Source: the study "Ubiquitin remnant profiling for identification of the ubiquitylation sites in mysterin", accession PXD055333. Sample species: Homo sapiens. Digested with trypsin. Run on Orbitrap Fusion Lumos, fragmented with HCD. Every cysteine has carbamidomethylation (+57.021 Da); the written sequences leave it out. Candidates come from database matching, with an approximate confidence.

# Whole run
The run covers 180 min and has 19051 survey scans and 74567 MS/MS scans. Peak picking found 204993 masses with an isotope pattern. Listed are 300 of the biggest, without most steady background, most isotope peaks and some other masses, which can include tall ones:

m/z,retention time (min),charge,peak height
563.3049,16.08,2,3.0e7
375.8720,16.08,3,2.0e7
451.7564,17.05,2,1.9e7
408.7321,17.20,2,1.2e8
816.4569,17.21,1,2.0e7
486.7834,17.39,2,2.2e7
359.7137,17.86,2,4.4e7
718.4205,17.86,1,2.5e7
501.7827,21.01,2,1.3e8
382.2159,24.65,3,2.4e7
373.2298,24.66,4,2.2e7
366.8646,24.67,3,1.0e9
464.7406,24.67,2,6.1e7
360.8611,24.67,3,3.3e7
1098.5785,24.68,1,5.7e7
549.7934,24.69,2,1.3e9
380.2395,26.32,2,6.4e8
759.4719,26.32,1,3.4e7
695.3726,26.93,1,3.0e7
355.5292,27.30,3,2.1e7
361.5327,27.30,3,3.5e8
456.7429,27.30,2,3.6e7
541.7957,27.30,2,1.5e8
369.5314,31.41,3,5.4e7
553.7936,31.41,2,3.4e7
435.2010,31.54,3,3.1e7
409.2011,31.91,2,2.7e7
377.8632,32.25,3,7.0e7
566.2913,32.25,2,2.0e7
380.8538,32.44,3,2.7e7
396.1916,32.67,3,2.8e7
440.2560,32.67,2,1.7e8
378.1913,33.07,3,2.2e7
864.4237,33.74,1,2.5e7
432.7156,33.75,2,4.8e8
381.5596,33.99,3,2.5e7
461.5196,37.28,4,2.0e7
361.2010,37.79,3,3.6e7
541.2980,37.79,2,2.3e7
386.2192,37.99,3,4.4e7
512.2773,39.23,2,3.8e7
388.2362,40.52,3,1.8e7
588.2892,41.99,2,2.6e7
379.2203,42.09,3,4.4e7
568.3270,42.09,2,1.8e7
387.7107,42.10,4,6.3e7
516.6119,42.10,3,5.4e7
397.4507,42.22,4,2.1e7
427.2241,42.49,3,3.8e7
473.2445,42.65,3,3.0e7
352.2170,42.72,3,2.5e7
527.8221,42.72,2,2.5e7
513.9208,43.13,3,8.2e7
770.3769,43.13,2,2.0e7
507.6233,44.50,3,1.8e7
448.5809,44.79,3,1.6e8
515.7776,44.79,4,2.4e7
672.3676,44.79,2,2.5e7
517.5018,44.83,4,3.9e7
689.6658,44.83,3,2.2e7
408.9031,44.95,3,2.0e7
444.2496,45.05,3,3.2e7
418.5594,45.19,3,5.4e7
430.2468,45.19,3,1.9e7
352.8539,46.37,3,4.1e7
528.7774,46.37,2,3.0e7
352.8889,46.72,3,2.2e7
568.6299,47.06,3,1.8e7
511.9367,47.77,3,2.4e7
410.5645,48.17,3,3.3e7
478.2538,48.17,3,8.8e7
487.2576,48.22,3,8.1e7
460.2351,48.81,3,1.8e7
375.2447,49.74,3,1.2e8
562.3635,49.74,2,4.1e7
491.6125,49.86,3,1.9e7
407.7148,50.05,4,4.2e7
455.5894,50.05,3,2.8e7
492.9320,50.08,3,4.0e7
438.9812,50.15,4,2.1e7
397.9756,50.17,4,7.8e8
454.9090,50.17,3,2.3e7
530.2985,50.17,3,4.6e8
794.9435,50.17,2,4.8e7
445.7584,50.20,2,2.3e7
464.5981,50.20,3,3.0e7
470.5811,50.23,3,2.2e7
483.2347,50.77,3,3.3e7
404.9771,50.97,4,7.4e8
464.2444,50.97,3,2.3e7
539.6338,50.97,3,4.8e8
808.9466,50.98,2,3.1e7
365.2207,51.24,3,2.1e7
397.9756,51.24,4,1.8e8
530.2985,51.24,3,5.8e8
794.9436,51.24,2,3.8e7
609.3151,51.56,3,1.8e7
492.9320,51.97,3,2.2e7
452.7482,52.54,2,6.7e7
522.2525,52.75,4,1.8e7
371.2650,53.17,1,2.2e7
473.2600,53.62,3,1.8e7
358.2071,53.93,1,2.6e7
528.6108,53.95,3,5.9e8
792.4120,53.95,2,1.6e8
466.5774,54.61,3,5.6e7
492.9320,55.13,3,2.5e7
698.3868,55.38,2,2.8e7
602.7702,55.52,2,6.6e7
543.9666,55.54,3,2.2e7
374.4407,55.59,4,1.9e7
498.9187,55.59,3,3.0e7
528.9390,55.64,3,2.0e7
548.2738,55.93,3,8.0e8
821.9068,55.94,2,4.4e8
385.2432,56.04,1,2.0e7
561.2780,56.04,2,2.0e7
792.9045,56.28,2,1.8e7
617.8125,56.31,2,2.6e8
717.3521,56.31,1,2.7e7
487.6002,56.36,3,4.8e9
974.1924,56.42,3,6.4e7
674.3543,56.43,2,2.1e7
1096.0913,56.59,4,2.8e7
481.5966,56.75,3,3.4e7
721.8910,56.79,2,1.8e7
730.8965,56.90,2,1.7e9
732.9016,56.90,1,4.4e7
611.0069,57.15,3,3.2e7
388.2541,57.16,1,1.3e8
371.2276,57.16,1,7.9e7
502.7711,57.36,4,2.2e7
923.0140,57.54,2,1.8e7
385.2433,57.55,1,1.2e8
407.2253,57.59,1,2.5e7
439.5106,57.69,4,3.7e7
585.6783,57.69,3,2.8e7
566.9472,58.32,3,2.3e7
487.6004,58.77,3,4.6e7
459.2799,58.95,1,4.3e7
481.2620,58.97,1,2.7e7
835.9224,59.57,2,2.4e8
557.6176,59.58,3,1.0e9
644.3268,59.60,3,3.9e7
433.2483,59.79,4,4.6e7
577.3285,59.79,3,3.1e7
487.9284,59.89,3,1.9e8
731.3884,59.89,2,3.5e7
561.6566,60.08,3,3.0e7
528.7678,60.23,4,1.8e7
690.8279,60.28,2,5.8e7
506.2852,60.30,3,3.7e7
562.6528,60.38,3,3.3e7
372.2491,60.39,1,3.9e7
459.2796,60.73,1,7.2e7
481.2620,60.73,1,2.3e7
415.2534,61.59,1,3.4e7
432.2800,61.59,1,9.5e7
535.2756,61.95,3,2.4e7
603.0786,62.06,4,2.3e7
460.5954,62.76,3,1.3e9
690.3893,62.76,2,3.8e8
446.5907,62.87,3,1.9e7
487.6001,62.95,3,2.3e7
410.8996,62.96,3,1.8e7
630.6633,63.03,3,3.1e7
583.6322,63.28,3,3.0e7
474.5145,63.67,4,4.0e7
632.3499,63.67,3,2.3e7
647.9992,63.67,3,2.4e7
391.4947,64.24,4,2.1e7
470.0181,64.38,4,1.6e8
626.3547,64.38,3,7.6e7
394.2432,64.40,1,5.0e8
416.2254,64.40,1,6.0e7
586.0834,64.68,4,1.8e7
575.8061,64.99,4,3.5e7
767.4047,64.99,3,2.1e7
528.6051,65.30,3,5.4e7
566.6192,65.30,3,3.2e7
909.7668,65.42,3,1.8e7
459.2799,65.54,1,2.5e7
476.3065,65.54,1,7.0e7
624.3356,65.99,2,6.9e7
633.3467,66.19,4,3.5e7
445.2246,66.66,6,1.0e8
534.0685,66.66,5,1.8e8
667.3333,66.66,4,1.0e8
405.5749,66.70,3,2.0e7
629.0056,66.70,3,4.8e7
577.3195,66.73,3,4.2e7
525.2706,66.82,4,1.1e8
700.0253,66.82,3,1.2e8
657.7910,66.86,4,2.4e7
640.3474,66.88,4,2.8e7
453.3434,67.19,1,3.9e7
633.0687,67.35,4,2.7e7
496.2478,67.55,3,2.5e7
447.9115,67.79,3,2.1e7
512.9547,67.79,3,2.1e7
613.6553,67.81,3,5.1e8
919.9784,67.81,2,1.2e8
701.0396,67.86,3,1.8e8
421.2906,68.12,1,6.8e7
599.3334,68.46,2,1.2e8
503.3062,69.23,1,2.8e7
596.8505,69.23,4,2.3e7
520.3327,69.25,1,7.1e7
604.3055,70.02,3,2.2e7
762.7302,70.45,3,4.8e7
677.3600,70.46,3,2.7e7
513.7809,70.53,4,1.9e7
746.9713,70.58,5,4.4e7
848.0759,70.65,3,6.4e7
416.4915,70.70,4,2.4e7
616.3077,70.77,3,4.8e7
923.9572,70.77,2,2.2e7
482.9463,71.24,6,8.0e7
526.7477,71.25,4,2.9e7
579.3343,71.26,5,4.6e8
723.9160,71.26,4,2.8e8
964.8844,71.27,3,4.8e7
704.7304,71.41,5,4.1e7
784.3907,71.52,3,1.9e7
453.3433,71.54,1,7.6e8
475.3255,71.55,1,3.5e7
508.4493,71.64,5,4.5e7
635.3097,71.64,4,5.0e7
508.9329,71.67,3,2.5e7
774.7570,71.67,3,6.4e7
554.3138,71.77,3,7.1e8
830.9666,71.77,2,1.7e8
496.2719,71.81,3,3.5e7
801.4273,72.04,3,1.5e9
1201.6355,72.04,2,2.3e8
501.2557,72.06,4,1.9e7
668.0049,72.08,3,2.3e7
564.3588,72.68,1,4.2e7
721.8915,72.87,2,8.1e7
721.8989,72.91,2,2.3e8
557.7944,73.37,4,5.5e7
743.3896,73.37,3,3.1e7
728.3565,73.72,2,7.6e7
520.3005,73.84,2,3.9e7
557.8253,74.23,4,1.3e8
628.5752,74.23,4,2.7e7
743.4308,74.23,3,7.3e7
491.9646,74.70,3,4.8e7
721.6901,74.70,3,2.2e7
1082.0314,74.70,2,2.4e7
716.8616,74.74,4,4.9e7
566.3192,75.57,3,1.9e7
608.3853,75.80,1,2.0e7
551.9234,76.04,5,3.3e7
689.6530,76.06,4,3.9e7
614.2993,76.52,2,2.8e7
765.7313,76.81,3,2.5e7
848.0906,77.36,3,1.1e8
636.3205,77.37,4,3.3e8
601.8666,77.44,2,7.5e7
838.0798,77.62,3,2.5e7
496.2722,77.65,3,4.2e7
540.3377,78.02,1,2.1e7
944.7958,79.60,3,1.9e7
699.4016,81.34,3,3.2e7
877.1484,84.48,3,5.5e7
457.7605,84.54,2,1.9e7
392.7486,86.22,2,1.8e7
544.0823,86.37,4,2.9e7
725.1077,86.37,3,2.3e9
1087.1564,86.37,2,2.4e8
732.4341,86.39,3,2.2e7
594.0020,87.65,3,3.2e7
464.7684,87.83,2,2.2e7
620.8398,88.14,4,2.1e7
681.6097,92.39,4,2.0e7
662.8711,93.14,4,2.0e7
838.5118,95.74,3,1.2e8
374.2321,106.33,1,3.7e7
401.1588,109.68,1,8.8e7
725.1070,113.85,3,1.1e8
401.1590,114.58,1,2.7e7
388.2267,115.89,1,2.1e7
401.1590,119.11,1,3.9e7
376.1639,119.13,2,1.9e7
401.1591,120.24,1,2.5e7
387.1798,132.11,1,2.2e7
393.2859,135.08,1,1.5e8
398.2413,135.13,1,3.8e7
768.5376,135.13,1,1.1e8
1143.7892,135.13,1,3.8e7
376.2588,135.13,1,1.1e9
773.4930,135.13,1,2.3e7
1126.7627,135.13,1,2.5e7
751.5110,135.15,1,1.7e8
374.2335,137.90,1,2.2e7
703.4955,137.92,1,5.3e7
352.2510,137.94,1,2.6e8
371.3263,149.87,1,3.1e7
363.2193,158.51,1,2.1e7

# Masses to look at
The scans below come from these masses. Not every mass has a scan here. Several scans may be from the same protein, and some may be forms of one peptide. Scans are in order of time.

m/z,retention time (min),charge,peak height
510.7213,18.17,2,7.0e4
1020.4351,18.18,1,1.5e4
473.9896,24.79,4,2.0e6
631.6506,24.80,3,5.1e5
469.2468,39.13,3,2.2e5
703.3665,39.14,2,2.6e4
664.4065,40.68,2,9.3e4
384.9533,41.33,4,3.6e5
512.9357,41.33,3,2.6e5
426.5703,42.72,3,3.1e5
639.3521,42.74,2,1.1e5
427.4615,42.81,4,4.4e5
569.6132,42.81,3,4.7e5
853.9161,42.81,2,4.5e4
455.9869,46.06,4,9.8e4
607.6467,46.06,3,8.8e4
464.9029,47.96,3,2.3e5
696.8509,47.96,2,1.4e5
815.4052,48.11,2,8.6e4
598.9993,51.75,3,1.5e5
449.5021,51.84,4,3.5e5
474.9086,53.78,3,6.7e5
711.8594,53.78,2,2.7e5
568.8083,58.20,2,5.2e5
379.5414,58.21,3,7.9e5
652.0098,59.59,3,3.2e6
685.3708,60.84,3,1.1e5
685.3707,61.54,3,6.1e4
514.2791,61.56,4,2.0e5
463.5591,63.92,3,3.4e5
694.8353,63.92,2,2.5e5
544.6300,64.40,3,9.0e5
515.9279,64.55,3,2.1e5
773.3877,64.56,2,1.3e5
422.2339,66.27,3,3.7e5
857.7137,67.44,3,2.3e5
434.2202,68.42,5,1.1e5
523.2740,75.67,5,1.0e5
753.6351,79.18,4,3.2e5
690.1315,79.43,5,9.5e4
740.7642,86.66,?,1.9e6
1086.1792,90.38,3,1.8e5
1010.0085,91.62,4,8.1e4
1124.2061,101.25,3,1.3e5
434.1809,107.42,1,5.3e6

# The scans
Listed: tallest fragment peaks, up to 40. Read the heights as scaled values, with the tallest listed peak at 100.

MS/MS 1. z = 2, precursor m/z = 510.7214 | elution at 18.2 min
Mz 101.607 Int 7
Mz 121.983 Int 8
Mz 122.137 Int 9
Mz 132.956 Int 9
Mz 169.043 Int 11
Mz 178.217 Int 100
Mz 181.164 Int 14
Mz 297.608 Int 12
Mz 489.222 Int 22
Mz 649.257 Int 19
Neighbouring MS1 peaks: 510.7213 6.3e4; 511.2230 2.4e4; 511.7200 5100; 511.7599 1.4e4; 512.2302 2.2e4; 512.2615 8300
Top candidate: EK[GG]CPGCR 0.85
Source protein: Cystathionine beta-synthase (CBS, P35520)
Ions assigned: 489.222: y4, 649.257: y5

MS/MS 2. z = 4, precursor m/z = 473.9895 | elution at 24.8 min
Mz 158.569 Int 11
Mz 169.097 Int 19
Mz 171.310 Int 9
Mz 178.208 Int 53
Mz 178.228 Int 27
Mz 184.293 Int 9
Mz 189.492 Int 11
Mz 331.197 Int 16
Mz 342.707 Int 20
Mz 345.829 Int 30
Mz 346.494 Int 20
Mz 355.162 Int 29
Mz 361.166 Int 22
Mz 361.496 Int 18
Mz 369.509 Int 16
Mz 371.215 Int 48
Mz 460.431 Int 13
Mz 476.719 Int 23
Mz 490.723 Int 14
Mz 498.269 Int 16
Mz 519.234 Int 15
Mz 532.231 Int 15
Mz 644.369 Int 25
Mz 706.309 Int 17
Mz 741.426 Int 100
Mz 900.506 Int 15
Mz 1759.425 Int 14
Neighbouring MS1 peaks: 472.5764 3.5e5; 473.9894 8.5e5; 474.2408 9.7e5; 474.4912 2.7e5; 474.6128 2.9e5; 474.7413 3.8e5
Top candidate: PASESPHHHTAPAK[GG]SPK 0.90
Source protein: Cystathionine beta-synthase (CBS, P35520)
Ions assigned: 169.097: b2, 331.197: y3, 361.166: b10 3+, 371.215: y6 2+, 490.723: b9 2+, 498.269: PAK[GG]S internal, 532.231: b10-H2O 2+, 644.369: y5, 706.309: b7, 741.426: y6

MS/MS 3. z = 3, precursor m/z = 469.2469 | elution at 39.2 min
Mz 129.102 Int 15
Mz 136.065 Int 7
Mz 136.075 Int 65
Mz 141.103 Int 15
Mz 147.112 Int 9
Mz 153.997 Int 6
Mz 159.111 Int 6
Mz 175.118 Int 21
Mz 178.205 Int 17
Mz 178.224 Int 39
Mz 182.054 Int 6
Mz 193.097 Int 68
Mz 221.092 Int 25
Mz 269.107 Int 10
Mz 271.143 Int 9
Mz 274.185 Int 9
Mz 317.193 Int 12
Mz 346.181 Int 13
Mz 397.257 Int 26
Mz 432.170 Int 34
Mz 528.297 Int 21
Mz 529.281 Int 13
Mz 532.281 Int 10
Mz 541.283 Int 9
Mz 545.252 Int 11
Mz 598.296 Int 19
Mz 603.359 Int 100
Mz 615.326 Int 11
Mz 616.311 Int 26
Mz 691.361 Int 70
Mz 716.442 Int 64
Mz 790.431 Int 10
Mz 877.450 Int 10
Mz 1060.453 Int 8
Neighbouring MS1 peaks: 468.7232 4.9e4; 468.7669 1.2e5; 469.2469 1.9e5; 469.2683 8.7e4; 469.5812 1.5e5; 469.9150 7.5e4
Top candidate: K[GG]TGQSVYMHLK 0.99
Source protein: Ubiquitin carboxyl-terminal hydrolase 13 (USP13, Q92995)
Ions assigned: 129.102: y1-H2O, 136.075: imm. Y, 147.112: y1, 346.181: y5 2+, 397.257: y3, 432.170: YMH internal, 528.297: y4, 529.281: b4, 545.252: YMHL internal, 598.296: b5-H2O, 616.311: b5, 691.361: y5, 790.431: y6, 877.450: y7

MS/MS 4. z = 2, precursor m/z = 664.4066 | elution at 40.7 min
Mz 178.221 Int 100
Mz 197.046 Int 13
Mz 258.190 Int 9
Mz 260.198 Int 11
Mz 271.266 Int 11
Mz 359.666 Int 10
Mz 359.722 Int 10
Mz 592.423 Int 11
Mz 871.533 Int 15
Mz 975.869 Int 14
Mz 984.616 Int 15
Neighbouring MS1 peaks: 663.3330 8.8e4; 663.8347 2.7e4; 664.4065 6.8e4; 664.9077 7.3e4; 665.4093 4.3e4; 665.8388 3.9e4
Top candidate: LETLLRRAVEK 0.60
Source protein: Paraneoplastic antigen Ma2 (PNMA2, Q9UL42), if the peptide is right
Ions assigned: 871.533: y7, 984.616: y8

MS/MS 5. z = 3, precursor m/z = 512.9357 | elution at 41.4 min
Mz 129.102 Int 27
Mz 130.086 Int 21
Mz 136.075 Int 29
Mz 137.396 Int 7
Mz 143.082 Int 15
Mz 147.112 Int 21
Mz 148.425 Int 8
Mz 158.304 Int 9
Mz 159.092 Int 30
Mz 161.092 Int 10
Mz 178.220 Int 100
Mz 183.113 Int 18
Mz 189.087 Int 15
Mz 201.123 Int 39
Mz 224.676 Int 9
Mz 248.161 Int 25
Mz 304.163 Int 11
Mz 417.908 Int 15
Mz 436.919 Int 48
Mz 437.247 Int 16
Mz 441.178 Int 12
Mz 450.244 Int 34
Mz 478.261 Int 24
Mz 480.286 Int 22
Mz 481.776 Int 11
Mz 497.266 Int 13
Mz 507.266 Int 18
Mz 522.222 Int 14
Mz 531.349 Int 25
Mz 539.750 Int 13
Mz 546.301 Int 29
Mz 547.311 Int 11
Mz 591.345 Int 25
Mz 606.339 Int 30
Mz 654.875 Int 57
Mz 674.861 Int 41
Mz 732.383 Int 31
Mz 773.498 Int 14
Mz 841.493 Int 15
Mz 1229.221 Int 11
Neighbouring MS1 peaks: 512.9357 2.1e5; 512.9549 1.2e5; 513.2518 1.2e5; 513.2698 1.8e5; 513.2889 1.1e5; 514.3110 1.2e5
Top candidate: STHDHWK[GG]ALVTK 0.99
Source protein: Inorganic pyrophosphatase (PPA1, Q15181)
Ions assigned: 129.102: y1-H2O, 130.086: y1-NH3, 147.112: y1, 159.092: imm. W, 161.092: a2, 189.087: b2, 248.161: y2, 441.178: b4, 450.244: y10 3+, 480.286: y7 2+, 507.266: precursor-NH3 3+, 531.349: y5, 606.339: y9 2+, 674.861: y10 2+, 773.498: y6

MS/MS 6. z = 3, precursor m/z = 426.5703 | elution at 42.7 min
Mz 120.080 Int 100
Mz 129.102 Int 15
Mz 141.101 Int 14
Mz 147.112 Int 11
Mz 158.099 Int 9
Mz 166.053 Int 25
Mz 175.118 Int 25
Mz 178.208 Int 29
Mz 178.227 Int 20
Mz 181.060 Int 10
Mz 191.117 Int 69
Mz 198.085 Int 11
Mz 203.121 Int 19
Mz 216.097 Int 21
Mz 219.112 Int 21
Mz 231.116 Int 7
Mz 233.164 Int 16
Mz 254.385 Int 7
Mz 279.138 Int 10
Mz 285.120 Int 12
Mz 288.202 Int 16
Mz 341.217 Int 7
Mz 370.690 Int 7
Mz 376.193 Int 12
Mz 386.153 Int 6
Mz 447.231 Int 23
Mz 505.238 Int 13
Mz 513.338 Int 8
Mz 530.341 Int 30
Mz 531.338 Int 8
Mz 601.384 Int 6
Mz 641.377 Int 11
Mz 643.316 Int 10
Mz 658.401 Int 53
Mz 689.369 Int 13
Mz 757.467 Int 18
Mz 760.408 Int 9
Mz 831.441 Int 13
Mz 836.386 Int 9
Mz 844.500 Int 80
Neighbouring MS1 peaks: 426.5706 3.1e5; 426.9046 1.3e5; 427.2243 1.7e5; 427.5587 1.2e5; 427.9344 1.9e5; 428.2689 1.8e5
Top candidate: AFSQSVQK[GG]IR 0.99
Source protein: ATP-binding cassette sub-family C member 5 (ABCC5, O15440)
Ions assigned: 120.080: imm. F, 175.118: y1, 191.117: a2, 198.085: SQ-H2O internal, 216.097: SQ internal, 219.112: b2, 288.202: y2, 530.341: y3, 641.377: y4-NH3, 658.401: y4, 757.467: y5, 844.500: y6

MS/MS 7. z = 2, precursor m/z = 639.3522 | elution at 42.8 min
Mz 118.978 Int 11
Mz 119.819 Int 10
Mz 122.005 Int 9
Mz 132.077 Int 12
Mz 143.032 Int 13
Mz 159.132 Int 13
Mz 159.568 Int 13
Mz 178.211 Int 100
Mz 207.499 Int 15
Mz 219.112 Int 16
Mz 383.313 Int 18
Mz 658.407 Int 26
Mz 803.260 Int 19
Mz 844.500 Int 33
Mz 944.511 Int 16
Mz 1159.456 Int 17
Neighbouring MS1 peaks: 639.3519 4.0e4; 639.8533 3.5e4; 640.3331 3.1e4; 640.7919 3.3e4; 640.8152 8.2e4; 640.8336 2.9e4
Same neutral mass as scan 6, at another charge and at about the same time. Recurring here: that scan's b2, y4 and y6.
Top candidate: AFSQSVQK[GG]IR 0.90
Source protein: ATP-binding cassette sub-family C member 5 (ABCC5, O15440)
Ions assigned: 219.112: b2, 658.407: y4, 844.500: y6

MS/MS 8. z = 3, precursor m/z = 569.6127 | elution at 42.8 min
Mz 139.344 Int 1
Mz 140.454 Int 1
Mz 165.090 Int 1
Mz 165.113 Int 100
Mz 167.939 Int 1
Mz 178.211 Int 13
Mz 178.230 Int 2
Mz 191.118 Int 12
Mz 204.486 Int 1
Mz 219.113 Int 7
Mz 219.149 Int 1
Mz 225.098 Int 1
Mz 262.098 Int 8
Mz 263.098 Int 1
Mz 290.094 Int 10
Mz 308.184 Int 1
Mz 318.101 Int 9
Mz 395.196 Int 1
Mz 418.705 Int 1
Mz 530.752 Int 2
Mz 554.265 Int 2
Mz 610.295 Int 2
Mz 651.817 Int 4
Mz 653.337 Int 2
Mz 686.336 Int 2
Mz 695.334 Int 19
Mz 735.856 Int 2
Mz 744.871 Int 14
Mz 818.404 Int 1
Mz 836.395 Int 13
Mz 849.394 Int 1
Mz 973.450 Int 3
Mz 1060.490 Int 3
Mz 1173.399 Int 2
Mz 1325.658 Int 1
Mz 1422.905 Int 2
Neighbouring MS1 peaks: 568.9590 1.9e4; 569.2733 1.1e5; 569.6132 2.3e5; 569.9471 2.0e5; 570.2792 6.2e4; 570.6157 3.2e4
Top candidate: AFVSK[GG]SHPEFSSNR 0.99
Source protein: Ubiquitin carboxyl-terminal hydrolase 13 (USP13, Q92995)
Ions assigned: 191.118: a2, 219.113: b2, 418.705: y7 2+, 530.752: y9 2+, 610.295: y5, 651.817: y10 2+, 686.336: y11-H2O 2+, 695.334: y11 2+, 735.856: y12-H2O 2+, 744.871: y12 2+, 818.404: y13 2+, 836.395: y7, 973.450: y8, 1060.490: y9

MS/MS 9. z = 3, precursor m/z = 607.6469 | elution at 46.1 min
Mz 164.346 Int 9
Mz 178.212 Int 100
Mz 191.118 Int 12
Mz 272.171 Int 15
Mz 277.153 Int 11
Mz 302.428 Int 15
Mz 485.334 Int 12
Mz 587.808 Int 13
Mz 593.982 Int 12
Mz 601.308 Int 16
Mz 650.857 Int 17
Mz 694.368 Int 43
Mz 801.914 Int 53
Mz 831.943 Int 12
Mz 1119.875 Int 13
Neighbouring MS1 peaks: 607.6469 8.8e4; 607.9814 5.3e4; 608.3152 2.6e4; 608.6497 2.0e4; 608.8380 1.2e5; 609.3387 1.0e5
Top candidate: AFSQSVQK[GG]IREEER 0.90
Source protein: ATP-binding cassette sub-family C member 5 (ABCC5, O15440)
Ions assigned: 191.118: a2, 601.308: y8 2+, 650.857: y9 2+, 694.368: y10 2+, 801.914: y12 2+

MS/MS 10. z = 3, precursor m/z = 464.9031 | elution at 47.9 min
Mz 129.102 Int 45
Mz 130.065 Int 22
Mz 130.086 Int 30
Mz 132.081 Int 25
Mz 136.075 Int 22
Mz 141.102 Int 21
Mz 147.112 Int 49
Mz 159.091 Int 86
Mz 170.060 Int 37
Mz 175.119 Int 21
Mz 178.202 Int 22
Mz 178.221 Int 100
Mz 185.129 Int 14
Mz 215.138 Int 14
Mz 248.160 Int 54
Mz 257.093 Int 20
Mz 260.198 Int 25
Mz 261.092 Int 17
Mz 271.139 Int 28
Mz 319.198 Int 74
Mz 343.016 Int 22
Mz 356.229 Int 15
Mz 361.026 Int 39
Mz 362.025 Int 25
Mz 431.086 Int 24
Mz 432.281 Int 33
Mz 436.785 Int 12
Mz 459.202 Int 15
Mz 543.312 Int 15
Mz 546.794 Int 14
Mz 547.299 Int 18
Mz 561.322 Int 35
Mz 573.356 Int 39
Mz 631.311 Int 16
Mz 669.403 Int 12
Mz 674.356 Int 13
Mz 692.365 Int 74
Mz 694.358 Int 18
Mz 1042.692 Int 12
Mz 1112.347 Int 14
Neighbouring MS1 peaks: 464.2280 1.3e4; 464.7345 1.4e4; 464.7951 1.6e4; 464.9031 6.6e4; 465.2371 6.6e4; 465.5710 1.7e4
Top candidate: WSNAK[GG]MEIATK 0.99
Source protein: Inorganic pyrophosphatase (PPA1, Q15181)
Ions assigned: 129.102: y1-H2O, 130.086: y1-NH3, 147.112: y1, 159.091: imm. W, 185.129: IA internal, 248.160: y2, 261.092: ME internal, 319.198: y3, 432.281: y4, 459.202: b4, 543.312: y5-H2O, 561.322: y5, 674.356: y6-H2O, 692.365: y6

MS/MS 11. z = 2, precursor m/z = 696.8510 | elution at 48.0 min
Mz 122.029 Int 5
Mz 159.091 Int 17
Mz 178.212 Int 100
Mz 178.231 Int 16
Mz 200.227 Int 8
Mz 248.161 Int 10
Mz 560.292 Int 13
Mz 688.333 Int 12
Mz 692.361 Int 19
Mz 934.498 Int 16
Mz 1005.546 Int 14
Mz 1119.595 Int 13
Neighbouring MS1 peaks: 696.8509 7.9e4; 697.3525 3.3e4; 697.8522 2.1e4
Top candidate: WSNAK[GG]MEIATK 0.99
Source protein: Inorganic pyrophosphatase (PPA1, Q15181)
Ions assigned: 159.091: imm. W, 248.161: y2, 560.292: y9 2+, 688.333: precursor-NH3 2+, 692.361: y6, 934.498: y7, 1005.546: y8, 1119.595: y9

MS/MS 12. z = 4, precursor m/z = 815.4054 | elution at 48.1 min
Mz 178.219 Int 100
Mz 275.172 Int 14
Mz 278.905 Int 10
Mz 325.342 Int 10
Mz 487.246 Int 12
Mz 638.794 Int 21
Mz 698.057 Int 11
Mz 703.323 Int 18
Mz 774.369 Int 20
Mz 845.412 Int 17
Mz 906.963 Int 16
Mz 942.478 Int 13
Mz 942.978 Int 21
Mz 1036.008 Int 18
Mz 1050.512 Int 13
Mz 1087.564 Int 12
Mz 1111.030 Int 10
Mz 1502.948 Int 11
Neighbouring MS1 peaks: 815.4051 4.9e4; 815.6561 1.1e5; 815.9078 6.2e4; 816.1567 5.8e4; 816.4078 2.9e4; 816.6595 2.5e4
Top candidate: KESKEEETSIDVAGKPNEVTK[GG]AAESPDQK 0.70 / KESKEEETSIDVAGK[GG]PNEVTKAAESPDQK 0.20
Source protein: Monocarboxylate transporter 1 (SLC16A1, P53985)
Ions assigned (top candidate): 275.172: y2, 487.246: y4, 638.794: b11 2+, 703.323: y6, 774.369: y7, 845.412: y8, 906.963: y16 2+, 942.478: y17 2+, 942.978: y17 2+ 13C, 1036.008: b19 2+

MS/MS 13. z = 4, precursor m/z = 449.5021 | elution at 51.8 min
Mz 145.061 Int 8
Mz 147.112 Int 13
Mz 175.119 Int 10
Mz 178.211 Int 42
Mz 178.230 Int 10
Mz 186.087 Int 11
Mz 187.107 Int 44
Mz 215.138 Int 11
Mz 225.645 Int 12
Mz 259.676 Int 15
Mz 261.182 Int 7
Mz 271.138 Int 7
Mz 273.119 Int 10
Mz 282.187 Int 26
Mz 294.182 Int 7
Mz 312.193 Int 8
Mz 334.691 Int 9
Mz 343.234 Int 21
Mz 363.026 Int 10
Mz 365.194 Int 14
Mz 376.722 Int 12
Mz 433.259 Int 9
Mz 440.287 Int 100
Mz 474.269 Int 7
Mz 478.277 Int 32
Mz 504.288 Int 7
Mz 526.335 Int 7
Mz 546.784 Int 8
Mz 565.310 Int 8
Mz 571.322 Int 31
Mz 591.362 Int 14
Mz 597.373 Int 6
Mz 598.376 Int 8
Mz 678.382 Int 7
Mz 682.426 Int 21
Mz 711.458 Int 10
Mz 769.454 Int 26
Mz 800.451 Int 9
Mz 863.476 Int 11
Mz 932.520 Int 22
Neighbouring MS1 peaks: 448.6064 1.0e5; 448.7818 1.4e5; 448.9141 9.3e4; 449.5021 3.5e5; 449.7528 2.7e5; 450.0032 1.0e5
Top candidate: LGHGLLSGQYSK[GG]PPVK 0.99
Source protein: Ubiquitin carboxyl-terminal hydrolase 13 (USP13, Q92995)
Ions assigned: 145.061: SG internal, 147.112: y1, 186.087: GQ internal, 273.119: SGQ internal, 294.182: PPV internal, 343.234: y3, 365.194: b4, 376.722: y6-NH3 2+, 440.287: y4, 478.277: b5, 591.362: b6, 682.426: y5, 769.454: y6, 863.476: b9, 932.520: y7

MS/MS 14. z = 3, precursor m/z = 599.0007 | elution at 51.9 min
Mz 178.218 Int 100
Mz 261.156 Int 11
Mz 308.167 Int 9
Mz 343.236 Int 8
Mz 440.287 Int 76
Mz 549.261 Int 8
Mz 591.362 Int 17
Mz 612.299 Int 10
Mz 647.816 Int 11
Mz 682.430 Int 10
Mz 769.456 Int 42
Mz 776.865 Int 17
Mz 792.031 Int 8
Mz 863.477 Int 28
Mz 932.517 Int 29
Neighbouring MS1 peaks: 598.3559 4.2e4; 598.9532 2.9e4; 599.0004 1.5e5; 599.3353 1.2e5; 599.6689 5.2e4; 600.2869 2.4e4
Same neutral mass as scan 13, at another charge and at about the same time. Shared peaks include scan 13's b6, b9, y3, y4, y5, y6 and y7.
Top candidate: LGHGLLSGQYSK[GG]PPVK 0.90
Source protein: Ubiquitin carboxyl-terminal hydrolase 13 (USP13, Q92995)
Ions assigned: 308.167: b3, 343.236: y3, 440.287: y4, 591.362: b6, 682.430: y5, 769.456: y6, 863.477: b9, 932.517: y7

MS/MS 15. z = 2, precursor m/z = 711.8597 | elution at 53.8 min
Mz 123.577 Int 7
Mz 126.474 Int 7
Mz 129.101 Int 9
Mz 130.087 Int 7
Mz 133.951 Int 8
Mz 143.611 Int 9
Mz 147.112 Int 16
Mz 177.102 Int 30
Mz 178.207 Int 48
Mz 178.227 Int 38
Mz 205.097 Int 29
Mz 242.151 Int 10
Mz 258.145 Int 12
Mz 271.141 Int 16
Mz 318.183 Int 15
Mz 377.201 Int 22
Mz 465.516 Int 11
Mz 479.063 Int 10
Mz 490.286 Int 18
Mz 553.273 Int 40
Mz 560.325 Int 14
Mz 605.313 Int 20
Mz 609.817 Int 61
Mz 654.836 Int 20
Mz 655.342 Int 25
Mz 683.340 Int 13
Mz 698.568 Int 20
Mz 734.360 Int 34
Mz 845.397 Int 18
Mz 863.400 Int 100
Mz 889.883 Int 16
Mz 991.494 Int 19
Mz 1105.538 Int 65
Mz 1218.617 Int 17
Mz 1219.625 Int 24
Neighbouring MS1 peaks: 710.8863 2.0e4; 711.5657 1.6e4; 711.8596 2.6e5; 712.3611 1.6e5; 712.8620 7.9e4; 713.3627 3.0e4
Top candidate: GFLK[GG]EEDLTEK 0.99
Source protein: Cystathionine beta-synthase (CBS, P35520)
Ions assigned: 129.101: y1-H2O, 130.087: y1-NH3, 147.112: y1, 177.102: a2, 205.097: b2, 258.145: y2-H2O, 318.183: b3, 377.201: y3, 490.286: y4, 553.273: y8 2+, 560.325: b4, 605.313: y5, 609.817: y9 2+, 683.340: y10 2+, 734.360: y6, 845.397: y7-H2O, 863.400: y7, 1105.538: y8, 1218.617: y9, 1219.625: y9 13C

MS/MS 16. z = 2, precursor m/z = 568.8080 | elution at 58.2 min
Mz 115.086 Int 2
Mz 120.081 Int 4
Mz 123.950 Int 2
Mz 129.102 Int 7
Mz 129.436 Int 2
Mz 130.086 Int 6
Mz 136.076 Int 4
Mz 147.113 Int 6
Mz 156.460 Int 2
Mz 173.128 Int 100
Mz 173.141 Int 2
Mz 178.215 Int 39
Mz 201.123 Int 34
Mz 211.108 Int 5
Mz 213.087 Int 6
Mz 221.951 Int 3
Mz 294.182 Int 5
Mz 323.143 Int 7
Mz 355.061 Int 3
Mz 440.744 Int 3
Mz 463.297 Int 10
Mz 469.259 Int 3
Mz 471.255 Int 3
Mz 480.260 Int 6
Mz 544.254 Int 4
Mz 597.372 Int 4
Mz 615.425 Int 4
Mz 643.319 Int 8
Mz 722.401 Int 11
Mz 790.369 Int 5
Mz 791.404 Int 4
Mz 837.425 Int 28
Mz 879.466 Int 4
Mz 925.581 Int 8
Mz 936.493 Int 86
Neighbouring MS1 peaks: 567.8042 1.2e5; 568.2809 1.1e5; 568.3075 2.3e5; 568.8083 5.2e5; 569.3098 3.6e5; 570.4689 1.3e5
Top candidate: TVVDK[GG]WFK 0.99
Source protein: Cystathionine beta-synthase (CBS, P35520)
Ions assigned: 120.081: imm. F, 129.102: y1-H2O, 130.086: y1-NH3, 147.113: y1, 173.128: a2, 201.123: b2, 294.182: y2, 480.260: y3, 544.254: DK[GG]W internal, 643.319: VDK[GG]W internal, 722.401: y4, 837.425: y5, 936.493: y6

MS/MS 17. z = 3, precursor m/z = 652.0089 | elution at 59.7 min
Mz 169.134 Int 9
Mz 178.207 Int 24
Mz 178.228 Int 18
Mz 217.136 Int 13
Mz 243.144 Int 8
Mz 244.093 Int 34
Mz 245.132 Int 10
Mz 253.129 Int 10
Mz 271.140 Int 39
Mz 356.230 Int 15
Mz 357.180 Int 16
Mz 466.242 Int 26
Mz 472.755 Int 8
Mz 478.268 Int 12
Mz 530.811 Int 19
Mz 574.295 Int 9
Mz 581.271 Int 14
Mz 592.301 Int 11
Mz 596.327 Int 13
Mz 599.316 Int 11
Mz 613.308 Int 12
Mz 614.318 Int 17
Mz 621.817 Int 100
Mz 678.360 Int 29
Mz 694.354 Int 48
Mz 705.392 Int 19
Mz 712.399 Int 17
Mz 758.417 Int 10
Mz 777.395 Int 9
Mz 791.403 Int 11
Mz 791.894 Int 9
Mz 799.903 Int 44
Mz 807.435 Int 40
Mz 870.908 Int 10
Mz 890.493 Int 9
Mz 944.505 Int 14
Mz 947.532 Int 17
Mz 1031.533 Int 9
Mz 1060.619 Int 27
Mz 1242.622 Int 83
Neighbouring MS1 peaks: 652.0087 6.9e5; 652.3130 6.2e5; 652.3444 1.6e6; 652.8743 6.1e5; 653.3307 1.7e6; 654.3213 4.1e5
Top candidate: LK[GG]NEIPNSHILDQYR 0.99
Source protein: Cystathionine beta-synthase (CBS, P35520)
Ions assigned: 244.093: NE internal, 356.230: b2, 357.180: NEI internal, 466.242: y3, 472.755: y7 2+, 574.295: b9 2+, 581.271: y4, 599.316: b4, 613.308: y10-NH3 2+, 614.318: y14 3+, 621.817: y10 2+, 678.360: y11 2+, 694.354: y5, 712.399: b5, 799.903: y13 2+, 807.435: y6, 944.505: y7, 1031.533: y8, 1242.622: y10

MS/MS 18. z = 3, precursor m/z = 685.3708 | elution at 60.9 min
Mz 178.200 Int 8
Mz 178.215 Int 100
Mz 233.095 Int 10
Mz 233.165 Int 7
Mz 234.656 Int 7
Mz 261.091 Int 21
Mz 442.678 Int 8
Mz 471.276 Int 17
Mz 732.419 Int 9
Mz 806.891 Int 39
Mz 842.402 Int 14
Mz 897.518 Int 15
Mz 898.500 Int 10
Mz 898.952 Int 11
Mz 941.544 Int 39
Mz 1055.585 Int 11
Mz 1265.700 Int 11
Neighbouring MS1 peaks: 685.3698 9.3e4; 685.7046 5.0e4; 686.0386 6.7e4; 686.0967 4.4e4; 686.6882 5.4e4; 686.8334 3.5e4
Top candidate: MEIATKDPLNPIK[GG]QDVK 0.80 / MEIATKDPLNPIKQDVK[GG] 0.05
Source protein: Inorganic pyrophosphatase (PPA1, Q15181)
Ions assigned (top candidate): 233.095: a2, 261.091: b2, 471.276: y7 2+, 897.518: y15 2+, 941.544: y7, 1055.585: y8

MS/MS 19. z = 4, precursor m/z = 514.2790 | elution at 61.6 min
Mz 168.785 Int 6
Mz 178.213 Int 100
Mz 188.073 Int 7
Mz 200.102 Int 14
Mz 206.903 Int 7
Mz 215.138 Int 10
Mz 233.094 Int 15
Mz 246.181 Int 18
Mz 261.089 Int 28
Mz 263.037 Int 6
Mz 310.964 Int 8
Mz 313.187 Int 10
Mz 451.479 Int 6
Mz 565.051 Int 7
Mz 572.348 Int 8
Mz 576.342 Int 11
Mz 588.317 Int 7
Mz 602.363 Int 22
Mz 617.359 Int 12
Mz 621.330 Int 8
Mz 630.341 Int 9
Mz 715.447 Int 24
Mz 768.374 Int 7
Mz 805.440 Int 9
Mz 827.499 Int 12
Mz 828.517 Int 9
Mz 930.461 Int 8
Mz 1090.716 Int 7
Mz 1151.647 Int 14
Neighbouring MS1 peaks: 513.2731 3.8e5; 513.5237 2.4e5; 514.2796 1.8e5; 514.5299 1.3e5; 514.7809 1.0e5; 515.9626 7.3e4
Top candidate: MEIATK[GG]DPLNPIKQDVK 0.90
Source protein: Inorganic pyrophosphatase (PPA1, Q15181)
Ions assigned: 233.094: a2, 246.181: y2, 261.089: b2, 576.342: y10 2+, 617.359: y5, 805.440: y13 2+, 827.499: y7

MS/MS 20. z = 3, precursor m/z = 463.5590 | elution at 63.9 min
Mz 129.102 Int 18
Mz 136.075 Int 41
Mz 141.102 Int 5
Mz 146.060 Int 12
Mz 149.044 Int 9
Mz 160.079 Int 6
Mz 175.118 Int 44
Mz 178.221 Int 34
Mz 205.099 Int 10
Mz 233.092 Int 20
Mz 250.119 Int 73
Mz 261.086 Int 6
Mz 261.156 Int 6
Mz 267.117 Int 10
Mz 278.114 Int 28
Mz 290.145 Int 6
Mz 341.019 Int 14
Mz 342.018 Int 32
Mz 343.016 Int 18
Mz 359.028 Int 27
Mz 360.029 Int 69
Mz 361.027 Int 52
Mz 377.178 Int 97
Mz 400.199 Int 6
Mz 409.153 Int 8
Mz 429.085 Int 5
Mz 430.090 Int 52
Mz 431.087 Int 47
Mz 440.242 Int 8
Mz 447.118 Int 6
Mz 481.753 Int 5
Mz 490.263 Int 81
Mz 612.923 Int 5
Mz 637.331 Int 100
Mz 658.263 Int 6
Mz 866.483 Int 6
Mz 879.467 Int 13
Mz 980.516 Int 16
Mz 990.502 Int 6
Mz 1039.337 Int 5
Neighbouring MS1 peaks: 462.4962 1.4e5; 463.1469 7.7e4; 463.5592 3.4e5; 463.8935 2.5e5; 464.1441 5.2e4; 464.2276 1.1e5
Top candidate: NYMTK[GG]FLSDR 0.99
Source protein: Cystathionine beta-synthase (CBS, P35520)
Ions assigned: 136.075: imm. Y, 175.118: y1, 250.119: a2, 261.086: b2-NH3, 278.114: b2, 290.145: y2, 377.178: y3, 409.153: b3, 440.242: y6 2+, 481.753: y7-H2O 2+, 490.263: y4, 637.331: y5, 879.467: y6, 980.516: y7

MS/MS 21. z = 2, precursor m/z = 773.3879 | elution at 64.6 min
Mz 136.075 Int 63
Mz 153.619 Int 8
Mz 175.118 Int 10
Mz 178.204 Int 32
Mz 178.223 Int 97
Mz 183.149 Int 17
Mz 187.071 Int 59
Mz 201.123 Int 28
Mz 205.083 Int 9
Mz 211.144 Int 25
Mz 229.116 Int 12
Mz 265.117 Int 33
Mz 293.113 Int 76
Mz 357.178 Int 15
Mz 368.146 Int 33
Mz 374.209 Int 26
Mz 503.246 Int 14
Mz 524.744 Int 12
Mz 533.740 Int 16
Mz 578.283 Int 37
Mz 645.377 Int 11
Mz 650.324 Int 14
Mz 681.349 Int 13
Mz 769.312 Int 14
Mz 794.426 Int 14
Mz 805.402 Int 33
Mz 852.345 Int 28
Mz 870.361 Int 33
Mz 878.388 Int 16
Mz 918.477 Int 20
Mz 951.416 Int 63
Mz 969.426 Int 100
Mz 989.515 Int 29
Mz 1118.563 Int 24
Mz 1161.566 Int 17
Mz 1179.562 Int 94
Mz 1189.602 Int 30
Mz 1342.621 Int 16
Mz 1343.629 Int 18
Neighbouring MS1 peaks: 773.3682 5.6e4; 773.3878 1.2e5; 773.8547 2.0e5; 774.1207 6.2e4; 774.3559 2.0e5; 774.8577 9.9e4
Top candidate: DLQAEALCK[GG]LDR 0.99
Source protein: BAG family molecular chaperone regulator 1 (BAG1, Q99933)
Ions assigned: 175.118: y1, 201.123: a2, 229.116: b2, 357.178: b3, 645.377: y4, 650.324: y10-H2O 2+, 805.402: y5, 918.477: y6, 989.515: y7, 1118.563: y8, 1189.602: y9

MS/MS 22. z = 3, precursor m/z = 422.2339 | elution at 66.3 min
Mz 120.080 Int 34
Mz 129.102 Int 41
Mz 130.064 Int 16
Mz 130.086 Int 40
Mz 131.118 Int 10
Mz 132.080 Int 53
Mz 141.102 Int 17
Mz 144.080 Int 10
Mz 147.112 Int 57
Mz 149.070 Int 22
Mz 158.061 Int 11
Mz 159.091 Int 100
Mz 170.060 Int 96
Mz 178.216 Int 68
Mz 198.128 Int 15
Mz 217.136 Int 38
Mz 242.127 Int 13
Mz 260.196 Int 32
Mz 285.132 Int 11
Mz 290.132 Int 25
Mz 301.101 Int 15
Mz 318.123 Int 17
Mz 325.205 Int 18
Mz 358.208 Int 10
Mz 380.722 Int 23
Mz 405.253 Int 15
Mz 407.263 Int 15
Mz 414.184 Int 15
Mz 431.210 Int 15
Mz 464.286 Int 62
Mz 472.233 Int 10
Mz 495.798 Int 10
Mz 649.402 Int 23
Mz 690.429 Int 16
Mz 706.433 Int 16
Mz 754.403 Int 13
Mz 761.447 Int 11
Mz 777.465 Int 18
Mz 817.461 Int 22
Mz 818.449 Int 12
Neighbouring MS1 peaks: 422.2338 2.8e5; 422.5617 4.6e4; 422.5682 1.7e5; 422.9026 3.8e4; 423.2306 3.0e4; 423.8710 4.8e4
Top candidate: WMLQK[GG]GFLK 0.99
Source protein: Cystathionine beta-synthase (CBS, P35520)
Ions assigned: 120.080: imm. F, 129.102: y1-H2O, 130.086: y1-NH3, 147.112: y1, 159.091: imm. W, 260.196: y2, 290.132: a2, 318.123: b2, 407.263: y3, 431.210: b3, 464.286: y4, 817.461: y6-NH3

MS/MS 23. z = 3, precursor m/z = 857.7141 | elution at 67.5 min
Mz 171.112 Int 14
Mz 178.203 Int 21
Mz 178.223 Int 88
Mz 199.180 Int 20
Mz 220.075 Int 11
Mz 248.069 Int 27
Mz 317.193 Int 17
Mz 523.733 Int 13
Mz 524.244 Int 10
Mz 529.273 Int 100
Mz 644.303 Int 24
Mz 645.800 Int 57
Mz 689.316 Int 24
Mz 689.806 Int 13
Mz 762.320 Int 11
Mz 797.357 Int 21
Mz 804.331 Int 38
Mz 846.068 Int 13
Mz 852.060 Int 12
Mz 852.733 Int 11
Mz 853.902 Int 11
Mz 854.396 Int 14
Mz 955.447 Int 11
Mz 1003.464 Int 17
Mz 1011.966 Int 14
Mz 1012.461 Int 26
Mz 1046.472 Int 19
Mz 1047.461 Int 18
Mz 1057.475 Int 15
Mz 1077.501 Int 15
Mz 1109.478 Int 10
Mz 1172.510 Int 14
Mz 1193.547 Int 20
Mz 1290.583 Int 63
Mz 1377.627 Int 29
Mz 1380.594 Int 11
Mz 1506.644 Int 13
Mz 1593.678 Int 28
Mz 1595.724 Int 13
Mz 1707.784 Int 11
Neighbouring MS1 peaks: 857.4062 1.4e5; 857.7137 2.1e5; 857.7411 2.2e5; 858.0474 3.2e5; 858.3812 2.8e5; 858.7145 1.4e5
Top candidate: GISCMNTTLSESPFK[GG]CDPDAAR 0.99
Source protein: Inorganic pyrophosphatase (PPA1, Q15181)
Ions assigned: 171.112: b2, 220.075: SC-CO internal, 248.069: SC internal, 317.193: y3, 523.733: y8 2+, 529.273: y5, 644.303: y6, 645.800: y10 2+, 689.316: y11 2+, 762.320: PFK[GG]CD internal, 797.357: y13 2+, 804.331: y7, 853.902: y14 2+, 1003.464: y17-NH3 2+, 1011.966: y17 2+, 1012.461: y17 2+ 13C, 1046.472: y8, 1047.461: b10-H2O, 1077.501: y18 2+, 1193.547: y9, 1290.583: y10, 1377.627: y11, 1506.644: y12, 1593.678: y13

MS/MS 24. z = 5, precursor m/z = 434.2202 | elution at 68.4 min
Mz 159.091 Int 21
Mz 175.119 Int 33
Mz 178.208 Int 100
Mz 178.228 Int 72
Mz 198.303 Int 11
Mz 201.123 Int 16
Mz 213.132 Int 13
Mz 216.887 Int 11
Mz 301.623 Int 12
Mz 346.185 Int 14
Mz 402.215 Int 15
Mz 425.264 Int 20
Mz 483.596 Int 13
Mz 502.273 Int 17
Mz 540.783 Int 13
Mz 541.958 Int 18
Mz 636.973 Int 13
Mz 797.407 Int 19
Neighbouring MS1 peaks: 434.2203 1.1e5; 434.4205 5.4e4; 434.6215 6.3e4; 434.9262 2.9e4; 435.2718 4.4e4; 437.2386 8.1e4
Top candidate: EEDLTEK[GG]KPWWWHLR 0.45 / EEDLTEKK[GG]PWWWHLR 0.40
Source protein: Cystathionine beta-synthase (CBS, P35520)
Ions assigned (top candidate): 159.091: imm. W, 175.119: y1, 213.132: y3 2+, 425.264: y3, 540.783: y7 2+, 797.407: y5

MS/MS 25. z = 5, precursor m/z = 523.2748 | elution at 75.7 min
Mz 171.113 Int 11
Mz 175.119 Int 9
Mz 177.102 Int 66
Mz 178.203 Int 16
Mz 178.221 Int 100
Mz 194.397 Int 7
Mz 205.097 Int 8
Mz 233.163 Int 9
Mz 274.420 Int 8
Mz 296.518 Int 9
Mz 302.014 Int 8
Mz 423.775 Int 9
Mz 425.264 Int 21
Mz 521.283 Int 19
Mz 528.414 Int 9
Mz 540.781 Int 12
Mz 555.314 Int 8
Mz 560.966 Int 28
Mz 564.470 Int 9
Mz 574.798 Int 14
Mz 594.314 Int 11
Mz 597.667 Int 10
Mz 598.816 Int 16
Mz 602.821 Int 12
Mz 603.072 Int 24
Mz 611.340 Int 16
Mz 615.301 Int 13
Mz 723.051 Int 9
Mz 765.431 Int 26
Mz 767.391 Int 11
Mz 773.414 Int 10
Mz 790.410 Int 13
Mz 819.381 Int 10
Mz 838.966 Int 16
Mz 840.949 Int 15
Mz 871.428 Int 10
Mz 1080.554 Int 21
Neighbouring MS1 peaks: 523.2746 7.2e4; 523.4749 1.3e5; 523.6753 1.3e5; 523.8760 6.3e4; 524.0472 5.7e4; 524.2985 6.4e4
Top candidate: GFLKEEDLTEK[GG]KPWWWHLR 0.60 / GFLKEEDLTEKK[GG]PWWWHLR 0.30
Source protein: Cystathionine beta-synthase (CBS, P35520)
Ions assigned (top candidate): 175.119: y1, 177.102: a2, 205.097: b2, 425.264: y3, 540.781: y7 2+, 560.966: y11 3+, 594.314: y4-NH3, 611.340: y4, 790.410: y10 2+, 819.381: b7, 840.949: y11 2+, 1080.554: y7

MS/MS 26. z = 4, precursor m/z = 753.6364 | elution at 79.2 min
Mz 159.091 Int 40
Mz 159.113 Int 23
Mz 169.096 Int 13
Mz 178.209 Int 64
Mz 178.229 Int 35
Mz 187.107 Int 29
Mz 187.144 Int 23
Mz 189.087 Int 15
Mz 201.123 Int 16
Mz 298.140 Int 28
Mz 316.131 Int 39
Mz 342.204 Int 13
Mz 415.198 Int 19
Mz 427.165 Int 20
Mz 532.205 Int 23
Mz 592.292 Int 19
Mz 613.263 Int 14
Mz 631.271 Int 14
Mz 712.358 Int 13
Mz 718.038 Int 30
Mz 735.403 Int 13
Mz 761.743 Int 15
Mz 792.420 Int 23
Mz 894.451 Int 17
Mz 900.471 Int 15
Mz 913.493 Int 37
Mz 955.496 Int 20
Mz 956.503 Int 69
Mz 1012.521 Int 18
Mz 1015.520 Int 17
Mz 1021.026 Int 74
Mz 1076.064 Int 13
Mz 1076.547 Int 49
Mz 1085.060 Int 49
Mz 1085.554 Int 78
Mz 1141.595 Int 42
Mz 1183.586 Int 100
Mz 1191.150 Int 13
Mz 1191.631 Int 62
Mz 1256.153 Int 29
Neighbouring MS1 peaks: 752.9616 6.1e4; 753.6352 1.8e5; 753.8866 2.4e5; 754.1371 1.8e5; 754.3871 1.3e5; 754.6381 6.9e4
Top candidate: VSEWEVIQESGTKLK[GG]PMYGPGYTGLK 0.55 / VSEWEVIQESGTK[GG]LKPMYGPGYTGLK 0.35
Source protein: Ubiquitin carboxyl-terminal hydrolase 13 (USP13, Q92995)
Ions assigned (top candidate): 159.091: imm. W, 159.113: y3 2+, 169.096: b2-H2O, 187.107: b2, 201.123: y4-NH3 2+, 298.140: b3-H2O, 316.131: EW internal, 342.204: EVI internal, 415.198: WEV internal, 532.205: SEWE internal, 592.292: y11 2+, 613.263: b5-H2O, 631.271: b5, 735.403: y7, 792.420: y8, 955.496: y9, 956.503: y17 2+, 1012.521: y18-NH3 2+, 1021.026: y18 2+, 1076.547: y19-NH3 2+, 1085.060: y19 2+, 1085.554: y19 2+ 13C, 1141.595: y20 2+, 1183.586: y11

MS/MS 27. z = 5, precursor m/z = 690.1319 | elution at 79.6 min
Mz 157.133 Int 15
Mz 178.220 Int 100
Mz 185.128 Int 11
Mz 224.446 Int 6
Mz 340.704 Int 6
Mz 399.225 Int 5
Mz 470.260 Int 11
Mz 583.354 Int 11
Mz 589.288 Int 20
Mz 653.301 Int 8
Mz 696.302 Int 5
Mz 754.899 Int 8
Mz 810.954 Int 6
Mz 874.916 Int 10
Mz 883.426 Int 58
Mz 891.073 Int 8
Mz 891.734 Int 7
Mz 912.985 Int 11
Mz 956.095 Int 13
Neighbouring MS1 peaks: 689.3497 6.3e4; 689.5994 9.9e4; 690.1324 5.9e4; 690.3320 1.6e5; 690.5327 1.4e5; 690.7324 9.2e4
Top candidate: AIVDALPPPCESACTVPTDVDKWFHHQK[GG]N 0.35 / AIVDALPPPCESACTVPTDVDK[GG]WFHHQKN 0.25
Source protein: Inorganic pyrophosphatase (PPA1, Q15181), if the peptide is right
Ions assigned (top candidate): 157.133: a2, 185.128: b2, 399.225: b4, 470.260: b5, 583.354: b6, 589.288: y13 3+, 874.916: y13-NH3 2+, 883.426: y13 2+

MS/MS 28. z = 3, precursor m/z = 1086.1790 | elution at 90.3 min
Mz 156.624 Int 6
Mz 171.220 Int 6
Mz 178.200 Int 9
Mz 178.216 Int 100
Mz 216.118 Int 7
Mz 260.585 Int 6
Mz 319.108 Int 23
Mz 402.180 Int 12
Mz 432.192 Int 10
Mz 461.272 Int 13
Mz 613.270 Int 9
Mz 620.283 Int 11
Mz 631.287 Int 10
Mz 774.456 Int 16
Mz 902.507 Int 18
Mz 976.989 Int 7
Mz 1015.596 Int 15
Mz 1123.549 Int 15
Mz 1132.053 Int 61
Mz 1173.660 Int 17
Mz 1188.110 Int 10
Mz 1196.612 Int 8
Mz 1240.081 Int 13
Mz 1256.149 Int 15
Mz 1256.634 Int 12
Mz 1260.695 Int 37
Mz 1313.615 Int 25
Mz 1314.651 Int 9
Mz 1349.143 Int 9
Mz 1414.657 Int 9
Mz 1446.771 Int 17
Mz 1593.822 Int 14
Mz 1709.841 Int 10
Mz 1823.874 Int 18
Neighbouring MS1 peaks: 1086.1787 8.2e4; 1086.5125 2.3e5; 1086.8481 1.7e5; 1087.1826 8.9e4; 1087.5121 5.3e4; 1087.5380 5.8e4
Top candidate: SACLQAFSEPENVDDFWSSALQAK[GG]SAGVK 0.99
Source protein: Ubiquitin carboxyl-terminal hydrolase 13 (USP13, Q92995)
Ions assigned: 319.108: b3, 402.180: CLQ internal, 432.192: b4, 461.272: y5, 631.287: b6, 902.507: y8, 1015.596: y9, 1123.549: y20-NH3 2+, 1132.053: y20 2+, 1173.660: y11, 1240.081: y22 2+, 1260.695: y12, 1313.615: y23 2+, 1349.143: y24 2+, 1446.771: y13

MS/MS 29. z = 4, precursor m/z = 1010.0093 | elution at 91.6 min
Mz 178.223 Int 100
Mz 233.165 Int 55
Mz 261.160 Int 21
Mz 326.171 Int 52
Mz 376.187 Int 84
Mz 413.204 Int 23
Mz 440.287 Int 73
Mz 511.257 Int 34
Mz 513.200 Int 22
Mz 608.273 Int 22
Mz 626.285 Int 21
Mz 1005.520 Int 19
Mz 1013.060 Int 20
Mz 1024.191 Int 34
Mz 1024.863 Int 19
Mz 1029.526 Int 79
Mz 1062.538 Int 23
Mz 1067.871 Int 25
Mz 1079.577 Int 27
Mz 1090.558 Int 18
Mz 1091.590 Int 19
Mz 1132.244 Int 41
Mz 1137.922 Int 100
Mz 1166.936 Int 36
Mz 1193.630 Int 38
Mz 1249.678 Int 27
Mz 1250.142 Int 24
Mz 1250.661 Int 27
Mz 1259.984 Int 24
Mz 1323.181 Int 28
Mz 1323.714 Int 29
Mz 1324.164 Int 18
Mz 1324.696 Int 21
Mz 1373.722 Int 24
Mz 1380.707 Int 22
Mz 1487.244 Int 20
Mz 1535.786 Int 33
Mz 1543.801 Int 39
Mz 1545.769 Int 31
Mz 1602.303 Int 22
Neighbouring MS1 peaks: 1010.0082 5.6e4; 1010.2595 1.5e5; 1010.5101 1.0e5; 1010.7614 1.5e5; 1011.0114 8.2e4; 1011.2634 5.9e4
Top candidate: IFDYSPLDPTQDFNTQMTK[GG]LGHGLLSGQYSKPPVK 0.60 / IFDYSPLDPTQDFNTQMTKLGHGLLSGQYSK[GG]PPVK 0.30
Source protein: Ubiquitin carboxyl-terminal hydrolase 13 (USP13, Q92995)
Ions assigned (top candidate): 233.165: a2, 261.160: b2, 326.171: PLD internal, 376.187: b3, 413.204: SPLD internal, 440.287: y4, 513.200: FDYS internal, 608.273: b5-H2O, 626.285: b5, 1005.520: precursor-H2O 4+, 1029.526: y27 3+, 1067.871: y28 3+, 1137.922: y30 3+, 1166.936: y31 3+, 1249.678: y22 2+, 1323.181: y23 2+, 1380.707: y24 2+, 1543.801: y27 2+

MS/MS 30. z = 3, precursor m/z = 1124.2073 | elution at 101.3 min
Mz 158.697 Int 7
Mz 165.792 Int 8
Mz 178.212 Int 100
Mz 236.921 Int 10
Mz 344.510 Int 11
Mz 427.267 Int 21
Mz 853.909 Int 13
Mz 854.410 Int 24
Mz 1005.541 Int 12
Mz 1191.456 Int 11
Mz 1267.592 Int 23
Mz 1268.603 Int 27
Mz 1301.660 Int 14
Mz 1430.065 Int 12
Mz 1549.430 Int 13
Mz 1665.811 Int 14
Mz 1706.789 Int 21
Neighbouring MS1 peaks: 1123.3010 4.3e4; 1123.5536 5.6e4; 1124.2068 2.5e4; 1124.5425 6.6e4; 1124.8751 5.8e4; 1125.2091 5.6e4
Top candidate: AK[GG]IPFSACLQAFSEPENVDDFWSSALQAK 0.60
Source protein: Ubiquitin carboxyl-terminal hydrolase 13 (USP13, Q92995), if the peptide is right
Ions assigned: 427.267: b3, 853.909: y15 2+, 854.410: y15 2+ 13C, 1267.592: y11, 1268.603: y11 13C, 1301.660: b11, 1706.789: y15

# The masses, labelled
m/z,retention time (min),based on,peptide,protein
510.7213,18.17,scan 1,EK[GG]CPGCR,CBS
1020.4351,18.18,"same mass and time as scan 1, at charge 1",EK[GG]CPGCR,CBS
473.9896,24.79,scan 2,PASESPHHHTAPAK[GG]SPK,CBS
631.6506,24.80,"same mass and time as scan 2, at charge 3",PASESPHHHTAPAK[GG]SPK,CBS
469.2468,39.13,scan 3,K[GG]TGQSVYMHLK,USP13
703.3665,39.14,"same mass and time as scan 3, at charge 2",K[GG]TGQSVYMHLK,USP13
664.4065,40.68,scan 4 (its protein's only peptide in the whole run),LETLLRRAVEK (uncertain),"PNMA2, if the peptide is right (rests on one peptide)"
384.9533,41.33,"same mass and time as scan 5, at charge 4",STHDHWK[GG]ALVTK,PPA1
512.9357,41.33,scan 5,STHDHWK[GG]ALVTK,PPA1
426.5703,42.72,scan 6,AFSQSVQK[GG]IR,ABCC5
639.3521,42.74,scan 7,AFSQSVQK[GG]IR,ABCC5
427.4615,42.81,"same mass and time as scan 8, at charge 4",AFVSK[GG]SHPEFSSNR,USP13
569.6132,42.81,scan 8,AFVSK[GG]SHPEFSSNR,USP13
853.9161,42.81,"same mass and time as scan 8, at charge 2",AFVSK[GG]SHPEFSSNR,USP13
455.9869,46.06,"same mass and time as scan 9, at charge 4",AFSQSVQK[GG]IREEER,ABCC5
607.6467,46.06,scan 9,AFSQSVQK[GG]IREEER,ABCC5
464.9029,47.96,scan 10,WSNAK[GG]MEIATK,PPA1
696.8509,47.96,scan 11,WSNAK[GG]MEIATK,PPA1
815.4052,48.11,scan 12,KESKEEETSIDVAGKPNEVTK[GG]AAESPDQK (site uncertain),SLC16A1
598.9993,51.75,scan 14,LGHGLLSGQYSK[GG]PPVK,USP13
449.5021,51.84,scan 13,LGHGLLSGQYSK[GG]PPVK,USP13
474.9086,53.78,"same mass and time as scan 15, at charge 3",GFLK[GG]EEDLTEK,CBS
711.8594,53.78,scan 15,GFLK[GG]EEDLTEK,CBS
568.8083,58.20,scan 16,TVVDK[GG]WFK,CBS
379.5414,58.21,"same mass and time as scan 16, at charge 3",TVVDK[GG]WFK,CBS
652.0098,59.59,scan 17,LK[GG]NEIPNSHILDQYR,CBS
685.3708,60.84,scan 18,MEIATKDPLNPIK[GG]QDVK (site uncertain),PPA1
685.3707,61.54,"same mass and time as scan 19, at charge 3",MEIATK[GG]DPLNPIKQDVK,PPA1
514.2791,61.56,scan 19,MEIATK[GG]DPLNPIKQDVK,PPA1
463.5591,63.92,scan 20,NYMTK[GG]FLSDR,CBS
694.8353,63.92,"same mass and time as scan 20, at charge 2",NYMTK[GG]FLSDR,CBS
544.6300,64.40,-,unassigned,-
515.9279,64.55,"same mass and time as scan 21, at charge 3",DLQAEALCK[GG]LDR,BAG1
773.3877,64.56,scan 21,DLQAEALCK[GG]LDR,BAG1
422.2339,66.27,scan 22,WMLQK[GG]GFLK,CBS
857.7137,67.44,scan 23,GISCMNTTLSESPFK[GG]CDPDAAR,PPA1
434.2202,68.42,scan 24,EEDLTEK[GG]KPWWWHLR (site uncertain),CBS
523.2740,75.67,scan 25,GFLKEEDLTEK[GG]KPWWWHLR (site uncertain),CBS
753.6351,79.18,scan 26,VSEWEVIQESGTKLK[GG]PMYGPGYTGLK (site uncertain),USP13
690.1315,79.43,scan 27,AIVDALPPPCESACTVPTDVDKWFHHQK[GG]N (only a guess),"PPA1, if the peptide is right"
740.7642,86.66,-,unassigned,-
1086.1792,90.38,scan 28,SACLQAFSEPENVDDFWSSALQAK[GG]SAGVK,USP13
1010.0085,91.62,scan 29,IFDYSPLDPTQDFNTQMTK[GG]LGHGLLSGQYSKPPVK (site uncertain),USP13
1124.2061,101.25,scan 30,AK[GG]IPFSACLQAFSEPENVDDFWSSALQAK (uncertain),"USP13, if the peptide is right"
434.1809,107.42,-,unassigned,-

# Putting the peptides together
- Scans 1, 2, 15, 16, 17, 20, 22, 24 and 25: 9 peptides of Cystathionine beta-synthase (CBS, P35520). These scans cover residues 59-75, 210-224, 270-276, 318-325 and 380-413 of its 551 residues.
- Scans 3, 8, 13, 14, 26, 28 and 29: 6 peptides of Ubiquitin carboxyl-terminal hydrolase 13 (USP13, Q92995). These scans cover residues 83-93, 314-339, 371-405, 431-444 and 542-570 of its 863 residues. Scan 30 may belong here too.
- Scans 5, 10, 11, 18, 19 and 23: 4 peptides of Inorganic pyrophosphatase (PPA1, Q15181). These scans cover residues 53-74, 222-233 and 239-260 of its 289 residues. Scan 27 may belong here too.
- Scans 6, 7 and 9: 2 peptides of ATP-binding cassette sub-family C member 5 (ABCC5, O15440). These scans cover residues 376-389 of its 1437 residues.